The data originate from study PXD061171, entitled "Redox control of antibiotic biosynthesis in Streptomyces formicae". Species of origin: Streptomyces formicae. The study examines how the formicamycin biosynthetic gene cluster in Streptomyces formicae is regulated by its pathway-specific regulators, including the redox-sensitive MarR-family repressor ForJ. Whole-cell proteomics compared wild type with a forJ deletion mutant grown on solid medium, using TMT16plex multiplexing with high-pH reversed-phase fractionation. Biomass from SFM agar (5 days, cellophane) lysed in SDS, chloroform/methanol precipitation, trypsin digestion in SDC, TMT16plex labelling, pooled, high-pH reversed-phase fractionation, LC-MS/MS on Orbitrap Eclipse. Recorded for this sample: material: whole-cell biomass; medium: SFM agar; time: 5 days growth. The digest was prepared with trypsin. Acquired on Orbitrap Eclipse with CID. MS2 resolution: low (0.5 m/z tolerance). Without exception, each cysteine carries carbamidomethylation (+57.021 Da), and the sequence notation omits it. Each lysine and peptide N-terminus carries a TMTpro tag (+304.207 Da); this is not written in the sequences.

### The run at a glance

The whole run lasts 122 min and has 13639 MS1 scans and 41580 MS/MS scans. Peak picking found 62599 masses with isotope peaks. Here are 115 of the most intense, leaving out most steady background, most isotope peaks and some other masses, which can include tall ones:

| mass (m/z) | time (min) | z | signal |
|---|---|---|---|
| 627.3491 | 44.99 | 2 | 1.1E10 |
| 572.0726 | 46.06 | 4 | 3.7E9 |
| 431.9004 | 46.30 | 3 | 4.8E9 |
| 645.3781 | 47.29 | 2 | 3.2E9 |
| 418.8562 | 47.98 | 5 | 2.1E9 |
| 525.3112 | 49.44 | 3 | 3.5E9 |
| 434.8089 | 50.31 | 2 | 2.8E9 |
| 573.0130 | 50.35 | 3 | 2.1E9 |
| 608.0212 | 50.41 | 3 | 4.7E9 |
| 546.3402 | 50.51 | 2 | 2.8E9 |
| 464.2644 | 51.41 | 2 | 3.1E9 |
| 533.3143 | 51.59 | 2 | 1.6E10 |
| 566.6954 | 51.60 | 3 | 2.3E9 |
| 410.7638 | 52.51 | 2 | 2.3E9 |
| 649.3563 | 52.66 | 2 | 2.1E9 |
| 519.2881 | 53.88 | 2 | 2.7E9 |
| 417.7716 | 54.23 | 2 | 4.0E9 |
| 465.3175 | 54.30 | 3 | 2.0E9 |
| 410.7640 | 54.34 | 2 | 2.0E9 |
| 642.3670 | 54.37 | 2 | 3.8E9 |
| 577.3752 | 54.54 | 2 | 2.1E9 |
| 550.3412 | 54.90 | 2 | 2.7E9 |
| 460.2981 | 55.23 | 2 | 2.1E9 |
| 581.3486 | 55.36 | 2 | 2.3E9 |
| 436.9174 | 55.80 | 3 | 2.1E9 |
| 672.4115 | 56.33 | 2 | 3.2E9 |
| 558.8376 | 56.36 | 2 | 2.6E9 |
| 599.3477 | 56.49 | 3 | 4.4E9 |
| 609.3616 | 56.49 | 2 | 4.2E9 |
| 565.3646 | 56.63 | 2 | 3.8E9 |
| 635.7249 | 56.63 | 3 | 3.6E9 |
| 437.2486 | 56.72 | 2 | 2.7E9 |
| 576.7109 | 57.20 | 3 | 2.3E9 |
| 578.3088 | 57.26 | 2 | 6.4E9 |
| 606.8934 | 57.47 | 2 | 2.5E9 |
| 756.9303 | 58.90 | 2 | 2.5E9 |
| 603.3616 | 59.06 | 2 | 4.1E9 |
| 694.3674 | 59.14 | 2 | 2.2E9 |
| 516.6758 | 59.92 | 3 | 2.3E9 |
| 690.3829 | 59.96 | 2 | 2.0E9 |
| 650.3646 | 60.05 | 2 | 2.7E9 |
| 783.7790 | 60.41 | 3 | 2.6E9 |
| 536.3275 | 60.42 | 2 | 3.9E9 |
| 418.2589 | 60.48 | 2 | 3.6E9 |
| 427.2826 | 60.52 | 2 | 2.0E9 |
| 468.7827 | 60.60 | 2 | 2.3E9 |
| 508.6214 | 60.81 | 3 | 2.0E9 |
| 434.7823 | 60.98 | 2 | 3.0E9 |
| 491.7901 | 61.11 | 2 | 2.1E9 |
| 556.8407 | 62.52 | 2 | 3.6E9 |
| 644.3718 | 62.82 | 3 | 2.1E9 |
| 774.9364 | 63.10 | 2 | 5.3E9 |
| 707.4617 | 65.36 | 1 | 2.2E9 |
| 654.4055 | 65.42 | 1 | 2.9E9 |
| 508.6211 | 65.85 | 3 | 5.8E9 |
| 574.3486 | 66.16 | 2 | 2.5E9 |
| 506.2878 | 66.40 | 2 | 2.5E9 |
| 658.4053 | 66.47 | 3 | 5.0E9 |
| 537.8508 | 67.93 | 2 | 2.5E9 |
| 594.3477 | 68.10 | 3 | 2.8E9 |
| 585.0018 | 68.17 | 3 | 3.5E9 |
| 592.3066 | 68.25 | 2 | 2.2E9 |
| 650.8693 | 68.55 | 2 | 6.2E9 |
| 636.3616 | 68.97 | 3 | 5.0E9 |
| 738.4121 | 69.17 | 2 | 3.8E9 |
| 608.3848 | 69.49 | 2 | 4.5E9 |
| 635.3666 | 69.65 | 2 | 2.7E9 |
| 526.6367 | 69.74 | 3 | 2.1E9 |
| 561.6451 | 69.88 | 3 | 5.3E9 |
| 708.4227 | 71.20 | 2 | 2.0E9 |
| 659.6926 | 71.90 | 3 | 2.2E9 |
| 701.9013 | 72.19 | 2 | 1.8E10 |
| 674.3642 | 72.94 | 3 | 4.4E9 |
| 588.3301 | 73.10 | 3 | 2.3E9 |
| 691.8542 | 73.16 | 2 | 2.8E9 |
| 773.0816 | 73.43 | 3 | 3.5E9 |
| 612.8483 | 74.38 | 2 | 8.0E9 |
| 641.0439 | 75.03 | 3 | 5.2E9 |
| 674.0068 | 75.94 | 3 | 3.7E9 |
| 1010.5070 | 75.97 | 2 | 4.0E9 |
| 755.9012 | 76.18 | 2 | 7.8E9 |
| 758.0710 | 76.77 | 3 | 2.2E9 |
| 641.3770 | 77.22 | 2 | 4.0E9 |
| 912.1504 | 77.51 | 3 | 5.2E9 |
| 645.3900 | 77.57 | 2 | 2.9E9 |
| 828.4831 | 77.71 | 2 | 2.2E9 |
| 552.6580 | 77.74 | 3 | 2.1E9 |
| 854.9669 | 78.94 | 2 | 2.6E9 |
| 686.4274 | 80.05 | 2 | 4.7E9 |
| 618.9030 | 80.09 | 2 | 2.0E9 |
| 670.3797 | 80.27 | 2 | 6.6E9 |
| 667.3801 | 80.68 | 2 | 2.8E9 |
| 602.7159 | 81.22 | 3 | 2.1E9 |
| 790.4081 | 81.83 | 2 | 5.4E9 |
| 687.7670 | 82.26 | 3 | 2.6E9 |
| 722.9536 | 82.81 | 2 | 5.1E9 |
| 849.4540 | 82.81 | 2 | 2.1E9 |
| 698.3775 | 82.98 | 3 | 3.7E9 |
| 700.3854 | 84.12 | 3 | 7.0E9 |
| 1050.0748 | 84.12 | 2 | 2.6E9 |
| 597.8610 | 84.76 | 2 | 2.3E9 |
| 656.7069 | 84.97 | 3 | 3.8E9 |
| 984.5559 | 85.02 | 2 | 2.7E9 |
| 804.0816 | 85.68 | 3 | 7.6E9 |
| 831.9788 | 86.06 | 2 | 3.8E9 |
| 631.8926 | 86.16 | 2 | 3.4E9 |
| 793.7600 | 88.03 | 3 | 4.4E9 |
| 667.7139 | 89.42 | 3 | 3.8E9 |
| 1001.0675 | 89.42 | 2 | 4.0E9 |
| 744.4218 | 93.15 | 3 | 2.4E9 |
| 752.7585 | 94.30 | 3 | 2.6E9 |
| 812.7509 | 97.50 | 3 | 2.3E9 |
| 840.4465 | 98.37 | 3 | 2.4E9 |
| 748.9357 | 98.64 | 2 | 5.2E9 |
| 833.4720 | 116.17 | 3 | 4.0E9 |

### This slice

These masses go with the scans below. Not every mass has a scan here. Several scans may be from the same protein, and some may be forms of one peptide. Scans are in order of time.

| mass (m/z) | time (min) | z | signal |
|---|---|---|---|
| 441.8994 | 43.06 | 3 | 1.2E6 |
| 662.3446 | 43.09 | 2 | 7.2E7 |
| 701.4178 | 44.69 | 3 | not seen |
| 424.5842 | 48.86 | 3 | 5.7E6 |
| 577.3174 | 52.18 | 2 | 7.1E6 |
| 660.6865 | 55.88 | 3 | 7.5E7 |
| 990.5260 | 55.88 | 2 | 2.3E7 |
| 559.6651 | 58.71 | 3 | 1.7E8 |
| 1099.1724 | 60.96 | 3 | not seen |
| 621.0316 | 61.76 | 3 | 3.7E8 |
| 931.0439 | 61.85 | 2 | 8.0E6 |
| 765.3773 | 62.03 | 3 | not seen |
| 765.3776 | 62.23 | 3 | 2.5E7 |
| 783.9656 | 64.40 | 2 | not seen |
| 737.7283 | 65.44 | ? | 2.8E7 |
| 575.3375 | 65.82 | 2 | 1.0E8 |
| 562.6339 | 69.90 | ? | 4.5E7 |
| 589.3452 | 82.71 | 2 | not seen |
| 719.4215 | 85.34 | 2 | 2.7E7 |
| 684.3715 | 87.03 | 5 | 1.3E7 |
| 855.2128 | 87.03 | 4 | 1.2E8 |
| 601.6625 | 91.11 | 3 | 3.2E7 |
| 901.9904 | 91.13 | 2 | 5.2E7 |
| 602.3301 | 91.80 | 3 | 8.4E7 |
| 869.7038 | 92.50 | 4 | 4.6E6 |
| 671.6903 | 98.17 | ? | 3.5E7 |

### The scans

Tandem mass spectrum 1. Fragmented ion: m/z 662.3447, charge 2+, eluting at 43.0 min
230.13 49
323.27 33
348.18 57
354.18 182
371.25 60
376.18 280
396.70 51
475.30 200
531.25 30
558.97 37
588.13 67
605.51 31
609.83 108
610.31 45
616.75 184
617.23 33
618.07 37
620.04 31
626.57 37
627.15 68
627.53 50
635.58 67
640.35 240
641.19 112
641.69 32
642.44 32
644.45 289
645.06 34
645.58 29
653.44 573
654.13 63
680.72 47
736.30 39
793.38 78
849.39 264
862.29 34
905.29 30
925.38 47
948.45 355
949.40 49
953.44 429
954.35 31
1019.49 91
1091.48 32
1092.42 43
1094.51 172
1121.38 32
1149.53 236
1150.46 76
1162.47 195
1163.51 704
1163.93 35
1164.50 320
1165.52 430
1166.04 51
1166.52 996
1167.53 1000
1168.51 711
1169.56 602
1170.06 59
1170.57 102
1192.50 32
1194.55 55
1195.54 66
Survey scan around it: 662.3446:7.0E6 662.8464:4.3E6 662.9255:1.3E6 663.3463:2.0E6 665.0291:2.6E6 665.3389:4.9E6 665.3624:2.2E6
Assignments: 371.25 is y3, 531.25 is y4, 849.39 is y7, 948.45 is y8, 376.18 is b1, 475.30 is b2, 736.30 is b4, 793.38 is b5, 953.44 is b6, 1149.53 is b8, 354.18 is y3-NH3, 617.23 is b3-H2O, 348.18 is a1, 653.44 is parent-H2O(2+), 949.40 is y8 13C, 954.35 is b6 13C, 1150.46 is b8 13C
Hits:
1. AVCTGCPVR (confidence 0.99)
From: Transcriptional regulator WhiB (whiB, A0ABY3WD21)

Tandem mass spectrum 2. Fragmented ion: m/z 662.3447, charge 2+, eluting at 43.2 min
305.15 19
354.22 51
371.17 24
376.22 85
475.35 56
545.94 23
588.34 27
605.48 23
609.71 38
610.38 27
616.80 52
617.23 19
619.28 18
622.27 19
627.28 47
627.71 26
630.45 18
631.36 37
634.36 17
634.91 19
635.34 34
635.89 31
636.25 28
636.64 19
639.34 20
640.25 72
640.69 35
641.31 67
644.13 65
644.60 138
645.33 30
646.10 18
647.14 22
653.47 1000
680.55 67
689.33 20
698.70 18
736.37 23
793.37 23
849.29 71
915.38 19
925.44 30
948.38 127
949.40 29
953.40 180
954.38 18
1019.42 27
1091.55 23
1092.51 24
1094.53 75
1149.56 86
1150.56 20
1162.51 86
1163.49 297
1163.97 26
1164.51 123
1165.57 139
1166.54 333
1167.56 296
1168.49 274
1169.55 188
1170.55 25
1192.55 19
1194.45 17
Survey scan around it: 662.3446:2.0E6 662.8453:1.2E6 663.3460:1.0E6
The same precursor as scan 1 and at about the same time. Recurring here: that scan's b2, b4, b5, b6, b8, y3, y7 and y8.
Assignments: 371.17 is y3, 588.34 is y5, 689.33 is y6, 849.29 is y7, 948.38 is y8, 376.22 is b1, 475.35 is b2, 635.34 is b3, 736.37 is b4, 793.37 is b5, 953.40 is b6, 1149.56 is b8, 354.22 is y3-NH3, 925.44 is a6, 653.47 is parent-H2O(2+), 949.40 is y8 13C, 954.38 is b6 13C, 1150.56 is b8 13C
Hits:
1. AVCTGCPVR (confidence 0.99)
From: Transcriptional regulator WhiB (whiB, A0ABY3WD21)

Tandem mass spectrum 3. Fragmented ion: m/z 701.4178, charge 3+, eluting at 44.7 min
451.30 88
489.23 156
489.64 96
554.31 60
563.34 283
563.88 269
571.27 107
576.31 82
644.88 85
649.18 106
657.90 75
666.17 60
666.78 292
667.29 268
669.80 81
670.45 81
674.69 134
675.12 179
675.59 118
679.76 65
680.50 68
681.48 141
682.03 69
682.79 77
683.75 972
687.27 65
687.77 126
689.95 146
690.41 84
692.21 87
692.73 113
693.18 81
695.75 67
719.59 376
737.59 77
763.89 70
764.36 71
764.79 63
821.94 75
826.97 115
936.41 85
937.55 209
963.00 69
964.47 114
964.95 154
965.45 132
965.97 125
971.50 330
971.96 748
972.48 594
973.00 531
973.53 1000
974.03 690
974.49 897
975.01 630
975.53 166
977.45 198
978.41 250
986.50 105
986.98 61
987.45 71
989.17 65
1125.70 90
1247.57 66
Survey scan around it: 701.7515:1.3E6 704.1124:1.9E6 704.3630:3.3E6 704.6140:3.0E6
Assignments: 451.30 is y1, 1125.70 is y4, 563.34 is y4(2+), 763.89 is y8(2+), 576.31 is b2, 977.45 is b6, 489.23 is b6(2+), 719.59 is y7-H2O(2+), 695.75 is parent-H2O(3+)
Hits:
1. RDASQDEIKK (confidence 0.90)
From: Chaperone protein DnaJ (dnaJ, A0A291Q876)

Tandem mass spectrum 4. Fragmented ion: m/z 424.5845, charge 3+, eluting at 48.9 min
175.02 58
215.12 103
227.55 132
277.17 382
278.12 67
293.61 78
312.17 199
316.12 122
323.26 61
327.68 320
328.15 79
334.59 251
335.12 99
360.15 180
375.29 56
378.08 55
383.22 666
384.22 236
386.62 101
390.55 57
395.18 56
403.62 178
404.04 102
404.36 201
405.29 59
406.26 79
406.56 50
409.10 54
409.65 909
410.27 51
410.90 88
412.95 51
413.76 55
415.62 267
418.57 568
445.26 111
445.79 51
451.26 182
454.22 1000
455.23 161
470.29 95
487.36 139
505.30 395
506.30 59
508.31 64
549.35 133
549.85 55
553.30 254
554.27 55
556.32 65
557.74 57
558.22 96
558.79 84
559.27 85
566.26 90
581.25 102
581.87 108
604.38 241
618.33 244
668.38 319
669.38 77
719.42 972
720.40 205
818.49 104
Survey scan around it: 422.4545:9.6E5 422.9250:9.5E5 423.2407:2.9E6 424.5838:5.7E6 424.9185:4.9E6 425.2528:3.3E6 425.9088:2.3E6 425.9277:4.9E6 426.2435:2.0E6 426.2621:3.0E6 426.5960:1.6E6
Assignments: 175.02 is y1, 312.17 is y2, 383.22 is y3, 454.22 is y4, 227.55 is y4(2+), 553.30 is y5, 277.17 is y5(2+), 668.38 is y6, 334.59 is y6(2+), 404.36 is b1, 505.30 is b2, 604.38 is b3, 719.42 is b4, 360.15 is b4(2+), 818.49 is b5, 409.65 is b5(2+), 445.26 is b6(2+), 549.35 is b8(2+), 487.36 is b2-H2O, 418.57 is parent-H2O(3+), 405.29 is b1 13C, 455.23 is y4 13C, 506.30 is b2 13C, 554.27 is y5 13C, 669.38 is y6 13C, 720.40 is b4 13C
Hits:
1. VTVDVAAHR (confidence 0.99)
From: ATP-dependent RecD2 DNA helicase (recD2, A0A291Q7Z1)

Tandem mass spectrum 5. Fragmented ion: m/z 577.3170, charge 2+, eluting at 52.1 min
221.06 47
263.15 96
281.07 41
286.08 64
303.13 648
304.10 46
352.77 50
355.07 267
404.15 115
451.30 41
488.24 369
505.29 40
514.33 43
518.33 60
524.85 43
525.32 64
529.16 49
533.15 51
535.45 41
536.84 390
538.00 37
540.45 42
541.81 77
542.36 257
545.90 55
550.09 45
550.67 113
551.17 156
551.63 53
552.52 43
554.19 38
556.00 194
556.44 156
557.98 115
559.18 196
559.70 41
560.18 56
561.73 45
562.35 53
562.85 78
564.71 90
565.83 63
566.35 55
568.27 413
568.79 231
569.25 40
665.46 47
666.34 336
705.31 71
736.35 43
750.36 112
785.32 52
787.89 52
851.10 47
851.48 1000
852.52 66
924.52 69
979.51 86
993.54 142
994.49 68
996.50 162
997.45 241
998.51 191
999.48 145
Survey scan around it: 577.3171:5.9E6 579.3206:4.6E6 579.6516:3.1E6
Assignments: no assignments
Hits: none found

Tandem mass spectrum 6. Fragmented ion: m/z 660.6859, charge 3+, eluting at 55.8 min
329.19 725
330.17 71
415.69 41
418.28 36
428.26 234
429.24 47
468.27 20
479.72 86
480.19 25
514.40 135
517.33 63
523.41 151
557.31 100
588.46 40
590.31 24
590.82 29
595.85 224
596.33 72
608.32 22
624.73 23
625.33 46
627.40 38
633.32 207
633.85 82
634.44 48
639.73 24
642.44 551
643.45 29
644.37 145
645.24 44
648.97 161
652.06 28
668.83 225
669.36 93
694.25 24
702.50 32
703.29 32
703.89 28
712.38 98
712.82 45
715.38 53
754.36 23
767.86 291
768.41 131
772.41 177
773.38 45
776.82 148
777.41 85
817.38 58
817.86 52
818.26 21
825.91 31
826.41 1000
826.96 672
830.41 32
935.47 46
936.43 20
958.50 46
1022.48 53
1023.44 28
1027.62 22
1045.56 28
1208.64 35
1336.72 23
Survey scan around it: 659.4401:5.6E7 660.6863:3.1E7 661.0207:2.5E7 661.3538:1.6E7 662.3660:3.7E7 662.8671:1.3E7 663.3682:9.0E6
Assignments: 329.19 is y3, 428.26 is y4, 557.31 is y5, 644.37 is y6, 715.38 is y7, 772.41 is y8, 935.47 is y9, 468.27 is y9(2+), 1022.48 is y10, 639.73 is y12(2+), 418.28 is b1, 517.33 is b2, 588.46 is b3, 702.50 is b4, 830.41 is b5, 958.50 is b6, 479.72 is b6(2+), 1045.56 is b7, 523.41 is b7(2+), 1208.64 is b8, 633.32 is b9(2+), 1336.72 is b10, 668.83 is b10(2+), 712.38 is b11(2+), 776.82 is b12(2+), 826.41 is b13(2+), 627.40 is y6-NH3, 754.36 is y8-H2O, 1027.62 is b7-H2O, 595.85 is b8-H2O(2+), 767.86 is b12-H2O(2+), 817.38 is b13-H2O(2+), 429.24 is y4 13C, 645.24 is y6 13C, 773.38 is y8 13C, 936.43 is y9 13C, 1023.44 is y10 13C
Hits:
1. IVANQQSYGASEVPGR (confidence 0.99)
From: ABC transporter (Iron.B12.siderophore.hemin), periplasmic substrate-binding component (KY5_0613c, A0A291Q1L7)

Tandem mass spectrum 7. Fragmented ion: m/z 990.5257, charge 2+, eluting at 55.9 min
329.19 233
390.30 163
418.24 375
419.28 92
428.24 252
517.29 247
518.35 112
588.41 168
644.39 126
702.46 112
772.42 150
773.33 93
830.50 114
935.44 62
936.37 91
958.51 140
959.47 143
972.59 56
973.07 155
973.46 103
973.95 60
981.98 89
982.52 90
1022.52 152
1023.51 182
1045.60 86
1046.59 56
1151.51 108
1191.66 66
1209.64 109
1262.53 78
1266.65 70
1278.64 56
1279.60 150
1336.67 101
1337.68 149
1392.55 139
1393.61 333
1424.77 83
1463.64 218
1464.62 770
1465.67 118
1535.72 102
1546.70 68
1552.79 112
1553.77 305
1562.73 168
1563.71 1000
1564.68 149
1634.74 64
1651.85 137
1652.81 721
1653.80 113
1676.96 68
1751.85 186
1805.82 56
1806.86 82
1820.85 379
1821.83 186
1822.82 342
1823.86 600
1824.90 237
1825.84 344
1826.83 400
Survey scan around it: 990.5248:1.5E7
Same neutral mass as scan 6, in a different charge state and at about the same time. Shared peaks include that scan's b7, b10, y3, y4, y6, y8, y9 and y10.
Assignments: 329.19 is y3, 428.24 is y4, 644.39 is y6, 772.42 is y8, 935.44 is y9, 1022.52 is y10, 1278.64 is y12, 1392.55 is y13, 1463.64 is y14, 1562.73 is y15, 418.24 is b1, 517.29 is b2, 588.41 is b3, 702.46 is b4, 830.50 is b5, 958.51 is b6, 1045.60 is b7, 1336.67 is b10, 1552.79 is b12, 1651.85 is b13, 1805.82 is b15, 1191.66 is b8-NH3, 1535.72 is b12-NH3, 1634.74 is b13-NH3, 390.30 is a1, 419.28 is b1 13C, 518.35 is b2 13C, 773.33 is y8 13C, 1046.59 is b7 13C
Hits:
1. IVANQQSYGASEVPGR (confidence 0.99)
From: ABC transporter (Iron.B12.siderophore.hemin), periplasmic substrate-binding component (KY5_0613c, A0A291Q1L7)

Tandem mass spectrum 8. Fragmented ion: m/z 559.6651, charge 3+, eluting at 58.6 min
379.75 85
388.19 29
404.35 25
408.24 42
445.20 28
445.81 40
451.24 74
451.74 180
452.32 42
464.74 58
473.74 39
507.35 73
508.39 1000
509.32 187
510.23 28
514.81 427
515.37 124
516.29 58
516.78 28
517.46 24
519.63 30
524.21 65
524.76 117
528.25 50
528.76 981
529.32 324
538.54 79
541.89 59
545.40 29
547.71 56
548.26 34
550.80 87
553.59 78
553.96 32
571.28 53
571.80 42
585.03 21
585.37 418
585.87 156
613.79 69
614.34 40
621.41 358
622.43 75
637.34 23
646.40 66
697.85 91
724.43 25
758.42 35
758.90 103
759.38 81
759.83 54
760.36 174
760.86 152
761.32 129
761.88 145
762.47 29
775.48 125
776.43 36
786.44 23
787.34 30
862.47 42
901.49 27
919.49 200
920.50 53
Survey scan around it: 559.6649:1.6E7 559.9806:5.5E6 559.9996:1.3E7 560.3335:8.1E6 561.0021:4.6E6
Assignments: 508.39 is y2, 621.41 is y3, 379.75 is y4(2+), 408.24 is y5(2+), 404.35 is b1, 646.40 is b3, 775.48 is b4, 862.47 is b5, 919.49 is b6, 528.76 is b7(2+), 585.37 is b8(2+), 451.74 is y6(2+) or b6-H2O(2+), 509.32 is y2 13C, 622.43 is y3 13C, 776.43 is b4 13C, 920.50 is b6 13C
Hits:
1. VLEESGHIGK (confidence 0.99)
From: Quinone oxidoreductase (KY5_4126, A0A291QCE0)

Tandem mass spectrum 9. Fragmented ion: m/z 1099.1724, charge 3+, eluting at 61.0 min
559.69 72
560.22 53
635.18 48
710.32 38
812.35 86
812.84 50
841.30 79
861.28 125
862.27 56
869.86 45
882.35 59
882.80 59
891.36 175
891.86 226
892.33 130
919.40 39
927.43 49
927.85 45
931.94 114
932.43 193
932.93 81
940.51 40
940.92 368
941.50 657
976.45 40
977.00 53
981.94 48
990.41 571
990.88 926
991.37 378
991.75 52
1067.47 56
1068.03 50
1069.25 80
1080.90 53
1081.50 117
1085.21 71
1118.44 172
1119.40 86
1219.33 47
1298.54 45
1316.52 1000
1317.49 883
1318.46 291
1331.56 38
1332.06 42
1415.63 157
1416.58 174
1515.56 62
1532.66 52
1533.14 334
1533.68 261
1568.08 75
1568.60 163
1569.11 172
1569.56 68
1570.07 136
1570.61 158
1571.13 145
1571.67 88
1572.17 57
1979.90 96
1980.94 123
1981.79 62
Assignments: 635.18 is y6, 861.28 is y8, 1118.44 is y10, 559.69 is y10(2+), 1219.33 is y11, 1316.52 is y12, 1415.63 is y13, 710.32 is b9(2+), 812.35 is b11(2+), 891.86 is b13(2+), 940.92 is b14(2+), 1979.90 is b15, 990.88 is b15(2+), 1533.14 is b25(2+), 1298.54 is y12-H2O, 931.94 is b14-H2O(2+), 862.27 is y8 13C, 1119.40 is y10 13C, 1317.49 is y12 13C, 1416.58 is y13 13C, 1980.94 is b15 13C
Hits:
1. TSRPCPQCQGFGTVVPTPCPECAGDGR (confidence 0.90)
From: Chaperone protein DnaJ (dnaJ, A0A291Q876)

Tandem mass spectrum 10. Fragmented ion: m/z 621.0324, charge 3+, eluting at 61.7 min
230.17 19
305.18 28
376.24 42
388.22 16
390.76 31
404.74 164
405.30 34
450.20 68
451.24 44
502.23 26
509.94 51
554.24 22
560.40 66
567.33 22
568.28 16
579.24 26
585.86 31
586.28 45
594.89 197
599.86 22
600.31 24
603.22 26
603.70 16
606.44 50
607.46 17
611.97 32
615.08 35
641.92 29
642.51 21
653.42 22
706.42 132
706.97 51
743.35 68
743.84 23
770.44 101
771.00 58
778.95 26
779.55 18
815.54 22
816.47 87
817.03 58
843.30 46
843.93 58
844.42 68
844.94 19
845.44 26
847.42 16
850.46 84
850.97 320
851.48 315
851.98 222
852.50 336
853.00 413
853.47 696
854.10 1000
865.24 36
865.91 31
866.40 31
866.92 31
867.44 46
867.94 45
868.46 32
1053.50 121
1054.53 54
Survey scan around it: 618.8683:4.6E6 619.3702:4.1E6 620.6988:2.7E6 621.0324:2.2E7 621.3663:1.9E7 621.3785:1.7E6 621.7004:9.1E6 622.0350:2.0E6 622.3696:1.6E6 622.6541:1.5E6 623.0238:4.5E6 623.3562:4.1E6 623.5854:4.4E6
Assignments: 450.20 is y3, 579.24 is y4, 843.30 is y6, 1053.50 is y8, 376.24 is b1, 404.74 is b2(2+), 560.40 is b5(2+), 641.92 is b6(2+), 706.42 is b7(2+), 770.44 is b8(2+), 305.18 is y2-NH3, 1054.53 is y8 13C
Hits:
1. AKPLTYEQFR (confidence 0.90)
From: AB hydrolase-1 domain-containing protein (KY5_7690c, A0A291QMC4)

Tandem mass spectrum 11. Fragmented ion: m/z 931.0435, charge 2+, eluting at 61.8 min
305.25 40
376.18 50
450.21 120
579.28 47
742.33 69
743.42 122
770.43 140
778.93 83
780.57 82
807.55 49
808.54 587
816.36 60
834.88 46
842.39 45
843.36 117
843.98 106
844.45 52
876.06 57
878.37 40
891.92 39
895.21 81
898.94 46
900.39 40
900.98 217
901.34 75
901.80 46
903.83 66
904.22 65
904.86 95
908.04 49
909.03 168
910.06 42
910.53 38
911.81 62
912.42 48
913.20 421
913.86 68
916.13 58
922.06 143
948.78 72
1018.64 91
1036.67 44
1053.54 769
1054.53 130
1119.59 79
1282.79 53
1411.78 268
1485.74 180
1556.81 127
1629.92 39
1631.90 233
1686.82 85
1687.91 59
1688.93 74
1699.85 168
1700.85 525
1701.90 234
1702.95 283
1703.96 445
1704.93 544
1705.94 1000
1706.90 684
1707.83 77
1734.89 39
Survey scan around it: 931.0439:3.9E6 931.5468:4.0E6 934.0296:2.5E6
Same neutral mass as scan 10, at another charge and at about the same time. Shared peaks include that scan's b1, b8(2+), y3, y4, y6 and y8.
Assignments: 450.21 is y3, 579.28 is y4, 742.33 is y5, 843.36 is y6, 1053.54 is y8, 1485.74 is y9, 743.42 is y9(2+), 376.18 is b1, 808.54 is b2, 1018.64 is b4, 1119.59 is b5, 1282.79 is b6, 1411.78 is b7, 770.43 is b8(2+), 1686.82 is b9, 843.98 is b9(2+), 305.25 is y2-NH3, 780.57 is a2, 922.06 is parent-H2O(2+), 1054.53 is y8 13C, 1687.91 is b9 13C
Hits:
1. AKPLTYEQFR (confidence 0.99)
From: AB hydrolase-1 domain-containing protein (KY5_7690c, A0A291QMC4)

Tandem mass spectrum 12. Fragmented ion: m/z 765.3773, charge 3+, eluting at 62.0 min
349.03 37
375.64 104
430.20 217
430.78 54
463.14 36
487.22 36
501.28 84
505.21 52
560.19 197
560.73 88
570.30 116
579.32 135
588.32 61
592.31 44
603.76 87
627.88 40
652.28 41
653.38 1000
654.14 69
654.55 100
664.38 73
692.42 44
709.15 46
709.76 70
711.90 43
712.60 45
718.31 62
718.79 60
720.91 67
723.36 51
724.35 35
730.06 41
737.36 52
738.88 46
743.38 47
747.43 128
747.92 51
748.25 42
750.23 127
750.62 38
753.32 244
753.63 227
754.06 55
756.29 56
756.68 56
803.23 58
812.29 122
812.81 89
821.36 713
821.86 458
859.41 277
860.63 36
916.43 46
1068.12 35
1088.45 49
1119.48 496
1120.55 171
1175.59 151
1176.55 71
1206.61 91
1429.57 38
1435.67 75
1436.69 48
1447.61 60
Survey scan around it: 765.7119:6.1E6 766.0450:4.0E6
Assignments: 463.14 is y4, 592.31 is y5, 859.41 is y8, 430.20 is y8(2+), 1119.48 is y10, 560.19 is y10(2+), 1206.61 is y11, 603.76 is y11(2+), 1447.61 is y14, 821.36 is y16(2+), 653.38 is b3, 375.64 is b4(2+), 501.28 is b7(2+), 1088.45 is b8, 1175.59 is b9, 588.32 is b9(2+), 1435.67 is b11, 718.31 is b11(2+), 812.29 is y16-H2O(2+), 579.32 is b9-H2O(2+), 627.88 is b10-H2O(2+), 1120.55 is y10 13C, 1176.55 is b9 13C, 1436.69 is b11 13C
Hits:
1. AYNPPPGSSPYPGLECAGR (confidence 0.90)
From: Quinone oxidoreductase (KY5_4126, A0A291QCE0)

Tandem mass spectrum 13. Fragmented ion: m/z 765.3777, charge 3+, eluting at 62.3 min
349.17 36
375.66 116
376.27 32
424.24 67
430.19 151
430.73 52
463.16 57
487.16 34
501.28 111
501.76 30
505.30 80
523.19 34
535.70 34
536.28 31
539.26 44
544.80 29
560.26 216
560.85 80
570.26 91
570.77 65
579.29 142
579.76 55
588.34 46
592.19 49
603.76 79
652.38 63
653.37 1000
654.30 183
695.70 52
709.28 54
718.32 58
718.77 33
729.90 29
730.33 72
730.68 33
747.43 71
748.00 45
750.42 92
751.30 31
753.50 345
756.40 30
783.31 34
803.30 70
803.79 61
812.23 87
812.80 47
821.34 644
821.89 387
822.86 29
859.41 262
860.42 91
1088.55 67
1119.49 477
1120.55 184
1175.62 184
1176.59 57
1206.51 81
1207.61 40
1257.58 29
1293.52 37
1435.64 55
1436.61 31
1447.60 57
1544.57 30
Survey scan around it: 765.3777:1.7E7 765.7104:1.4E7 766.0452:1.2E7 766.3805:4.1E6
Same precursor as scan 12 and at about the same time. Shared peaks include that scan's y8, y8(2+), y10, y10(2+), y11, y11(2+), y14 and y16(2+).
Assignments: 463.16 is y4, 592.19 is y5, 859.41 is y8, 430.19 is y8(2+), 1119.49 is y10, 560.26 is y10(2+), 1206.51 is y11, 603.76 is y11(2+), 1293.52 is y12, 1447.60 is y14, 1544.57 is y15, 821.34 is y16(2+), 376.27 is b1, 539.26 is b2, 653.37 is b3, 750.42 is b4, 375.66 is b4(2+), 501.28 is b7(2+), 1088.55 is b8, 1175.62 is b9, 588.34 is b9(2+), 1435.64 is b11, 718.32 is b11(2+), 579.29 is b9-H2O(2+), 654.30 is b3 13C, 751.30 is b4 13C, 860.42 is y8 13C, 1120.55 is y10 13C, 1176.59 is b9 13C, 1207.61 is y11 13C, 1436.61 is b11 13C
Hits:
1. AYNPPPGSSPYPGLECAGR (confidence 0.99)
From: Quinone oxidoreductase (KY5_4126, A0A291QCE0)

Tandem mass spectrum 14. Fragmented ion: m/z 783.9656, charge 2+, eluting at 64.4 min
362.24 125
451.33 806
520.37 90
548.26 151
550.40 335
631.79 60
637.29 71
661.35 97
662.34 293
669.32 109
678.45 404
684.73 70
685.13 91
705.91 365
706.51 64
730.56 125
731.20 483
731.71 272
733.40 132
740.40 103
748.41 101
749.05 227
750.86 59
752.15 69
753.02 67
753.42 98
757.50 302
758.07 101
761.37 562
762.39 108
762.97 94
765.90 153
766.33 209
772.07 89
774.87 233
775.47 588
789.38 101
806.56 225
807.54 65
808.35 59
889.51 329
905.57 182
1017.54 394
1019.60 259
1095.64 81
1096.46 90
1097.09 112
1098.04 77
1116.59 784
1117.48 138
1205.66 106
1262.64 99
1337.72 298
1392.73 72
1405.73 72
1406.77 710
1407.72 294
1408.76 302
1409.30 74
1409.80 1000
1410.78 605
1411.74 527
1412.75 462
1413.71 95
Assignments: 451.33 is y1, 550.40 is y2, 678.45 is y3, 806.56 is y4, 905.57 is y5, 1019.60 is y6, 1205.66 is y7, 362.24 is b1, 548.26 is b2, 662.34 is b3, 761.37 is b4, 889.51 is b5, 1017.54 is b6, 1116.59 is b7, 661.35 is y3-NH3, 789.38 is y4-NH3, 520.37 is a2, 733.40 is a4, 774.87 is parent-H2O(2+), 762.39 is b4 13C, 807.54 is y4 13C, 1117.48 is b7 13C
Hits:
1. GWNVQQVK (confidence 0.99)
From: HAD-IB family hydrolase (J4032_02240, A0ABY3WFM2)

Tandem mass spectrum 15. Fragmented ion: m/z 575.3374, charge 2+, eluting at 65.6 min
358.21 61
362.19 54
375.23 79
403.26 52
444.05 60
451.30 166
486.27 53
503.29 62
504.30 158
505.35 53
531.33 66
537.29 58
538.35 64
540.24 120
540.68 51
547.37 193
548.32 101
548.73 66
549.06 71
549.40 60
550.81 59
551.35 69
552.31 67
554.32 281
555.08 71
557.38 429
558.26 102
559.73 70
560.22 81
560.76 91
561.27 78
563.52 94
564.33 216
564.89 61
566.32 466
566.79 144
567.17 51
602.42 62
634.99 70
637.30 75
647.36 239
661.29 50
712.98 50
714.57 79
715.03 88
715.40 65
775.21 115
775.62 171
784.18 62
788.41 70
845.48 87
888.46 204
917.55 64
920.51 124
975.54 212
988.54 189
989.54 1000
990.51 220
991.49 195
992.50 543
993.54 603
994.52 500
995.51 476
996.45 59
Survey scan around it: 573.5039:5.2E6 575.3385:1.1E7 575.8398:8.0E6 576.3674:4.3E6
Assignments: 375.23 is y3, 503.29 is y4, 602.42 is y5, 788.41 is y6, 362.19 is b1, 548.32 is b2, 647.36 is b3, 888.46 is b5, 975.54 is b6, 358.21 is y3-NH3, 486.27 is y4-NH3, 566.32 is parent-H2O(2+)
Hits:
1. GWVQLSR (confidence 0.99)
From: Novel STAND NTPase 1 domain-containing protein (KY5_6430, A0A291QIR0)

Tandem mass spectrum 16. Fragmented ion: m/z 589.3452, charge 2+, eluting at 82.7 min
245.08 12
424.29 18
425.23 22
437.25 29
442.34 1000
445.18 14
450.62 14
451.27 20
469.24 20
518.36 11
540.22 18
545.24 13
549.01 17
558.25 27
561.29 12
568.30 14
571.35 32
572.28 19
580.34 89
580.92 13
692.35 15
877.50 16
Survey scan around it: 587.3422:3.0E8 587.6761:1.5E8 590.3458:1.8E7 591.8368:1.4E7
Assignments: no assignments
Hits: not identified

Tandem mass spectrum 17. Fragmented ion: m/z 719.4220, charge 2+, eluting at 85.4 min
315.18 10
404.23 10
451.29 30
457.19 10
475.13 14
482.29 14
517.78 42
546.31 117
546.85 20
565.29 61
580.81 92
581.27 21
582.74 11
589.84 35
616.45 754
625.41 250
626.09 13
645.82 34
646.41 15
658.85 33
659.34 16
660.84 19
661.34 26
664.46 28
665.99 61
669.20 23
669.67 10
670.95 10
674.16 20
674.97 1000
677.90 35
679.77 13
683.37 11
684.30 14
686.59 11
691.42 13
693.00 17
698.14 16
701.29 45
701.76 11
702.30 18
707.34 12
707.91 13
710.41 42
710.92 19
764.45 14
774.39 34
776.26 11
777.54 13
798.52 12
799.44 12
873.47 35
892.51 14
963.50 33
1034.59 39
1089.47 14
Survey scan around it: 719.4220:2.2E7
Assignments: 565.29 is y4, 963.50 is y8, 546.31 is b3, 873.47 is b6, 710.41 is parent-H2O(2+)
Hits:
1. LGADVLINYR (confidence 0.60)
2. anything else (confidence 0.40)
From: Quinone oxidoreductase (KY5_4126, A0A291QCE0), if the peptide is right

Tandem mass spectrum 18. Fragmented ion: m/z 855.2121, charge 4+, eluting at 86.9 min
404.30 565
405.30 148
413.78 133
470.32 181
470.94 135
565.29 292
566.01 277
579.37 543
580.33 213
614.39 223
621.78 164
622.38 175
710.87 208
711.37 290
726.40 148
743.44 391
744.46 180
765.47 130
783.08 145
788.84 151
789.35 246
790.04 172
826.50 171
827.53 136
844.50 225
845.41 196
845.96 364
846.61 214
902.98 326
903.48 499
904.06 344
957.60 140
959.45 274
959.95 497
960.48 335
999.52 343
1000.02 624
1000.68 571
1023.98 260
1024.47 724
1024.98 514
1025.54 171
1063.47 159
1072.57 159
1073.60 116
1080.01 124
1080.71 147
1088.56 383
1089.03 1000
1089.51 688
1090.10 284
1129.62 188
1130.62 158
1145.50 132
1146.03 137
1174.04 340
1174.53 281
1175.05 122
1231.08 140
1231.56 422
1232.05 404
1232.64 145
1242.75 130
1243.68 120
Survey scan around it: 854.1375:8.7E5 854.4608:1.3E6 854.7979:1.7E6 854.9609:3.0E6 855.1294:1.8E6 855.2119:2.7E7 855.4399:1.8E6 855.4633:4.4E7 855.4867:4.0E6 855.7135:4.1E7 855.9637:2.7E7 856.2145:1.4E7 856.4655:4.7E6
Assignments: 579.37 is y5, 765.47 is y7, 710.87 is y14(2+), 789.35 is y15(2+), 845.96 is y16(2+), 902.98 is y17(2+), 959.95 is y18(2+), 1024.47 is y19(2+), 1089.03 is y20(2+), 1145.50 is y21(2+), 1174.04 is y22(2+), 783.08 is y22(3+), 1231.56 is y23(2+), 404.30 is b1, 614.39 is b3, 743.44 is b4, 844.50 is b5, 957.60 is b6, 1072.57 is b7, 1129.62 is b8, 1242.75 is b9, 1000.02 is b15(2+), 826.50 is b5-H2O, 405.30 is b1 13C, 580.33 is y5 13C, 744.46 is b4 13C, 1073.60 is b7 13C, 1130.62 is b8 13C, 1243.68 is b9 13C
Hits:
1. VPLETLDGLEEIDIRPGTQSGQSVPLHGR (confidence 0.99)
From: Chaperone protein DnaJ (dnaJ, A0A291Q876)

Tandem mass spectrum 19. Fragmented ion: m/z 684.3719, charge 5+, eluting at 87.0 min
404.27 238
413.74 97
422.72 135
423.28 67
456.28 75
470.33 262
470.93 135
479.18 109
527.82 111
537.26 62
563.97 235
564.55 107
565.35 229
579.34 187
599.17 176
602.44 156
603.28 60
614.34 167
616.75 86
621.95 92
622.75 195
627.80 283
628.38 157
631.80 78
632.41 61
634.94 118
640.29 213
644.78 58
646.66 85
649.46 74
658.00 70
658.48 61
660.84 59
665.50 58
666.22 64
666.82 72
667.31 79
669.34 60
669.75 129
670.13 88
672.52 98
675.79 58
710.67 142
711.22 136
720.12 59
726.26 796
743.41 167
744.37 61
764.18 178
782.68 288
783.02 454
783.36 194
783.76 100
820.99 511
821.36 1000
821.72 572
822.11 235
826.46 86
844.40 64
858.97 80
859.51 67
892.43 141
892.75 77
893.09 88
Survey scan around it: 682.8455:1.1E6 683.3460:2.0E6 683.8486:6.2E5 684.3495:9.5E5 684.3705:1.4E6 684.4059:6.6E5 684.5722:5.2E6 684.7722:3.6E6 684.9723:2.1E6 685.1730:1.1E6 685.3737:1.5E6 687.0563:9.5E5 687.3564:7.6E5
The same neutral mass as scan 18, at another charge and at about the same time. Recurring here: scan 18's b1, b3, b4, b5, y5 and y22(3+).
Assignments: 579.34 is y5, 726.26 is y20(3+), 783.02 is y22(3+), 821.36 is y23(3+), 404.27 is b1, 614.34 is b3, 743.41 is b4, 844.40 is b5, 826.46 is b5-H2O, 744.37 is b4 13C
Hits:
1. VPLETLDGLEEIDIRPGTQSGQSVPLHGR (confidence 0.99)
From: Chaperone protein DnaJ (dnaJ, A0A291Q876)

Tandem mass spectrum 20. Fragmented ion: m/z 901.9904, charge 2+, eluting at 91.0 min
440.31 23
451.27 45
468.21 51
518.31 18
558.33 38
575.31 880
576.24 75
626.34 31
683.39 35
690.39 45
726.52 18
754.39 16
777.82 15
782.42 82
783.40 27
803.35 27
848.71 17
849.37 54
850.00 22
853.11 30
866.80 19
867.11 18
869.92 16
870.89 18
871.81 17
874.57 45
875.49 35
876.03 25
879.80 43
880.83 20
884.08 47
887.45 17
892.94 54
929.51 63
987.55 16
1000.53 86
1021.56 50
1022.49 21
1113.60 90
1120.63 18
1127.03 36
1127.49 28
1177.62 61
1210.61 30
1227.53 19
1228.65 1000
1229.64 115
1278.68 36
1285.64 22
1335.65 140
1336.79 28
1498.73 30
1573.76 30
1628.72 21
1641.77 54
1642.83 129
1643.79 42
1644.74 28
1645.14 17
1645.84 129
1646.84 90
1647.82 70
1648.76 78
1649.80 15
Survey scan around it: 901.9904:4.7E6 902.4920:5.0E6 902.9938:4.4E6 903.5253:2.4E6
Assignments: 518.31 is y4, 575.31 is y5, 690.39 is y6, 803.35 is y7, 874.57 is y8, 1021.56 is y9, 1177.62 is y11, 1278.68 is y12, 1335.65 is y13, 468.21 is b1, 626.34 is b3, 683.39 is b4, 782.42 is b5, 929.51 is b6, 1000.53 is b7, 1113.60 is b8, 1228.65 is b9, 1285.64 is b10, 1628.72 is b13, 558.33 is y5-NH3, 1210.61 is b9-H2O, 440.31 is a1, 892.94 is parent-H2O(2+), 576.24 is y5 13C, 783.40 is b5 13C, 1022.49 is y9 13C, 1229.64 is b9 13C, 1336.79 is y13 13C
Hits:
1. YGTGVFAIDGPVFR (confidence 0.99)
From: Archaeal seryl-tRNA synthetase-related sequence (KY5_4562, A0A291QCR6)

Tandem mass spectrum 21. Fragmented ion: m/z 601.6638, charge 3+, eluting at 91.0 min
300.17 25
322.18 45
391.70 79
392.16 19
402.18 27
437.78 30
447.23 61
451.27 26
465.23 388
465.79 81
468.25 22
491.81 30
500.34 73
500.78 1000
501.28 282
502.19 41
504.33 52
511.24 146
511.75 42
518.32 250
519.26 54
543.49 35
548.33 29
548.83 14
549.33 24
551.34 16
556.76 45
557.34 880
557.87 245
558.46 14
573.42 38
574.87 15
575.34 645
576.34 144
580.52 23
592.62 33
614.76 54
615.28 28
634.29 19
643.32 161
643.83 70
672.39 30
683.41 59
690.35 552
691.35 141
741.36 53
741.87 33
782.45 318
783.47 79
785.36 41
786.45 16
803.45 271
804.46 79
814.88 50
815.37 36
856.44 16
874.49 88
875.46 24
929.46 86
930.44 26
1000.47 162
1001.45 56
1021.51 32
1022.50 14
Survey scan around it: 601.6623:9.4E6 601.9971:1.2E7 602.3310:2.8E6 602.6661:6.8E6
The same neutral mass as scan 20, at another charge and at about the same time. Shared peaks include that scan's b6, b7, y4, y5, y6, y7, y8 and y9.
Assignments: 322.18 is y2, 518.32 is y4, 575.34 is y5, 690.35 is y6, 803.45 is y7, 402.18 is y7(2+), 874.49 is y8, 437.78 is y8(2+), 1021.51 is y9, 511.24 is y9(2+), 468.25 is b1, 683.41 is b4, 782.45 is b5, 929.46 is b6, 465.23 is b6(2+), 1000.47 is b7, 500.78 is b7(2+), 643.32 is b10(2+), 500.34 is y4-H2O, 672.39 is y6-H2O, 557.34 is b8(2+) or y5-H2O, 519.26 is y4 13C, 576.34 is y5 13C, 691.35 is y6 13C, 783.47 is b5 13C, 804.46 is y7 13C, 875.46 is y8 13C, 930.44 is b6 13C, 1001.45 is b7 13C, 1022.50 is y9 13C
Hits:
1. YGTGVFAIDGPVFR (confidence 0.99)
From: Archaeal seryl-tRNA synthetase-related sequence (KY5_4562, A0A291QCR6)

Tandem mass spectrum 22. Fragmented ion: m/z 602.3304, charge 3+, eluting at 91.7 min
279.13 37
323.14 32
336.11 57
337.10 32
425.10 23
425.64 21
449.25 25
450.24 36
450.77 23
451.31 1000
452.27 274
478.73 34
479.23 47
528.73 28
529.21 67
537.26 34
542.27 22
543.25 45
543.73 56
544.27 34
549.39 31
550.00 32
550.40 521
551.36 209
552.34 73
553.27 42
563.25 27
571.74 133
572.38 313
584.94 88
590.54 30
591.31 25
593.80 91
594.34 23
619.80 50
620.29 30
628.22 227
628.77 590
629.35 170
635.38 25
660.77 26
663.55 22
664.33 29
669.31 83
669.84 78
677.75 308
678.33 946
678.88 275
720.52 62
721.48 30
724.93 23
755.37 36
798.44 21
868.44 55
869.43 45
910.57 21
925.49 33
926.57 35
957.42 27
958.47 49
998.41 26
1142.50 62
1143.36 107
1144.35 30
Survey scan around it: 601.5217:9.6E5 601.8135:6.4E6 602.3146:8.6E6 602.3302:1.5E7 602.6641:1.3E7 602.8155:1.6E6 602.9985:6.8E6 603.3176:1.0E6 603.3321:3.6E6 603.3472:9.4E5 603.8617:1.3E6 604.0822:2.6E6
Assignments: no assignments
Hits: unassigned

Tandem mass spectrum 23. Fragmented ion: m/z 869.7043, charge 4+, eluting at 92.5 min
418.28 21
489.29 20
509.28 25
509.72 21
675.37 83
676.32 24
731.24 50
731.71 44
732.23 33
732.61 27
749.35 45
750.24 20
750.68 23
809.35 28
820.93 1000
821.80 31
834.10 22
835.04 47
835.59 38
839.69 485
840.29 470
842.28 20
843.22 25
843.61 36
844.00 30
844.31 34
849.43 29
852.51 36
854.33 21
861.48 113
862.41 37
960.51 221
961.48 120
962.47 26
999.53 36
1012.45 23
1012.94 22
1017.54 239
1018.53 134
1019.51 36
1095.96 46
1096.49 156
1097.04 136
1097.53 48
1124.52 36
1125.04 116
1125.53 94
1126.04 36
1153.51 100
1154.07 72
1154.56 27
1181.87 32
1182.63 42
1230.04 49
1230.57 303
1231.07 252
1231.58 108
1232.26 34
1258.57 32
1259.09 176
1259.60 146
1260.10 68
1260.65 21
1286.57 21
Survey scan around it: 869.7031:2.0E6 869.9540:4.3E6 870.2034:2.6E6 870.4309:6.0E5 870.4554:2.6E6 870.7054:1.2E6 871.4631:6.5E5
Assignments: 1125.04 is y20(2+), 1230.57 is y23(2+), 1259.09 is y24(2+), 839.69 is y24(3+), 418.28 is b1, 489.29 is b2, 675.37 is b4, 861.48 is b6, 960.51 is b7, 1017.54 is b8, 999.53 is b8-H2O, 1153.51 is b10-H2O or y21(2+), 676.32 is b4 13C, 862.41 is b6 13C, 961.48 is b7 13C, 1018.53 is b8 13C
Hits:
1. LAGEGEVGPGGGPAGDLYVEIHELPHAVFQR (confidence 0.90)
From: Chaperone protein DnaJ (dnaJ, A0A291Q876)

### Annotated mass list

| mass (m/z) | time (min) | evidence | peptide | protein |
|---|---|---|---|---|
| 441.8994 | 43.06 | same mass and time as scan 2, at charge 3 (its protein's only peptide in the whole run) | AVCTGCPVR | whiB (rests on one peptide) |
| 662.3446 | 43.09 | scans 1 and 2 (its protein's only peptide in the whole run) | AVCTGCPVR | whiB (rests on one peptide) |
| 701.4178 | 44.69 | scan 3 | RDASQDEIKK | dnaJ |
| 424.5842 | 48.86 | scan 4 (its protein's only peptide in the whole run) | VTVDVAAHR | recD2 (rests on one peptide) |
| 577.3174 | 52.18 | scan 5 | no label | - |
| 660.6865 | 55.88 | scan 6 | IVANQQSYGASEVPGR | ABC transporter (Iron.B12.siderophore.hemin), periplasmic substrate-binding component (A0A291Q1L7) |
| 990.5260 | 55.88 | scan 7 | IVANQQSYGASEVPGR | ABC transporter (Iron.B12.siderophore.hemin), periplasmic substrate-binding component (A0A291Q1L7) |
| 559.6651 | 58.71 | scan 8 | VLEESGHIGK | Quinone oxidoreductase (A0A291QCE0) |
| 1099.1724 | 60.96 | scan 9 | TSRPCPQCQGFGTVVPTPCPECAGDGR | dnaJ |
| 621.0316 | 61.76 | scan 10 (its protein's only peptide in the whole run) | AKPLTYEQFR | AB hydrolase-1 domain-containing protein (A0A291QMC4) (rests on one peptide) |
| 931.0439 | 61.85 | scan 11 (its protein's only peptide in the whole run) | AKPLTYEQFR | AB hydrolase-1 domain-containing protein (A0A291QMC4) (rests on one peptide) |
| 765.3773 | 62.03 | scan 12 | AYNPPPGSSPYPGLECAGR | Quinone oxidoreductase (A0A291QCE0) |
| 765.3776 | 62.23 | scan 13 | AYNPPPGSSPYPGLECAGR | Quinone oxidoreductase (A0A291QCE0) |
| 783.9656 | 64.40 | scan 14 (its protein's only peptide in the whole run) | GWNVQQVK | HAD-IB family hydrolase (A0ABY3WFM2) (rests on one peptide) |
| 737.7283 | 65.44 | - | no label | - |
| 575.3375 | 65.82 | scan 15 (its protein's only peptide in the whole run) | GWVQLSR | Novel STAND NTPase 1 domain-containing protein (A0A291QIR0) (rests on one peptide) |
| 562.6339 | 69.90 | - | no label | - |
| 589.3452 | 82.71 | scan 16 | no label | - |
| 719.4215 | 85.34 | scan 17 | LGADVLINYR (uncertain) | Quinone oxidoreductase (A0A291QCE0), if the peptide is right |
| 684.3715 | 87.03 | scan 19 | VPLETLDGLEEIDIRPGTQSGQSVPLHGR | dnaJ |
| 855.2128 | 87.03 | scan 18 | VPLETLDGLEEIDIRPGTQSGQSVPLHGR | dnaJ |
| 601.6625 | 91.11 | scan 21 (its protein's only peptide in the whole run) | YGTGVFAIDGPVFR | Archaeal seryl-tRNA synthetase-related sequence (A0A291QCR6) (rests on one peptide) |
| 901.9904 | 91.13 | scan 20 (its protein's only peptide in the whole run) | YGTGVFAIDGPVFR | Archaeal seryl-tRNA synthetase-related sequence (A0A291QCR6) (rests on one peptide) |
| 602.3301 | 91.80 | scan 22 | no label | - |
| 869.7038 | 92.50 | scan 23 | LAGEGEVGPGGGPAGDLYVEIHELPHAVFQR | dnaJ |
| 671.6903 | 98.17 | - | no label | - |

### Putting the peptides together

- Scans 3, 9, 18, 19 and 23: 4 peptides of Chaperone protein DnaJ (dnaJ, A0A291Q876). These scans cover residues 13-22, 183-209, 232-262 and 284-312 of its 379 residues.
- Scans 8, 12 and 13: 2 peptides of Quinone oxidoreductase (KY5_4126, A0A291QCE0). These scans cover residues 50-68 and 311-320 of its 325 residues. Scan 17 may belong here too.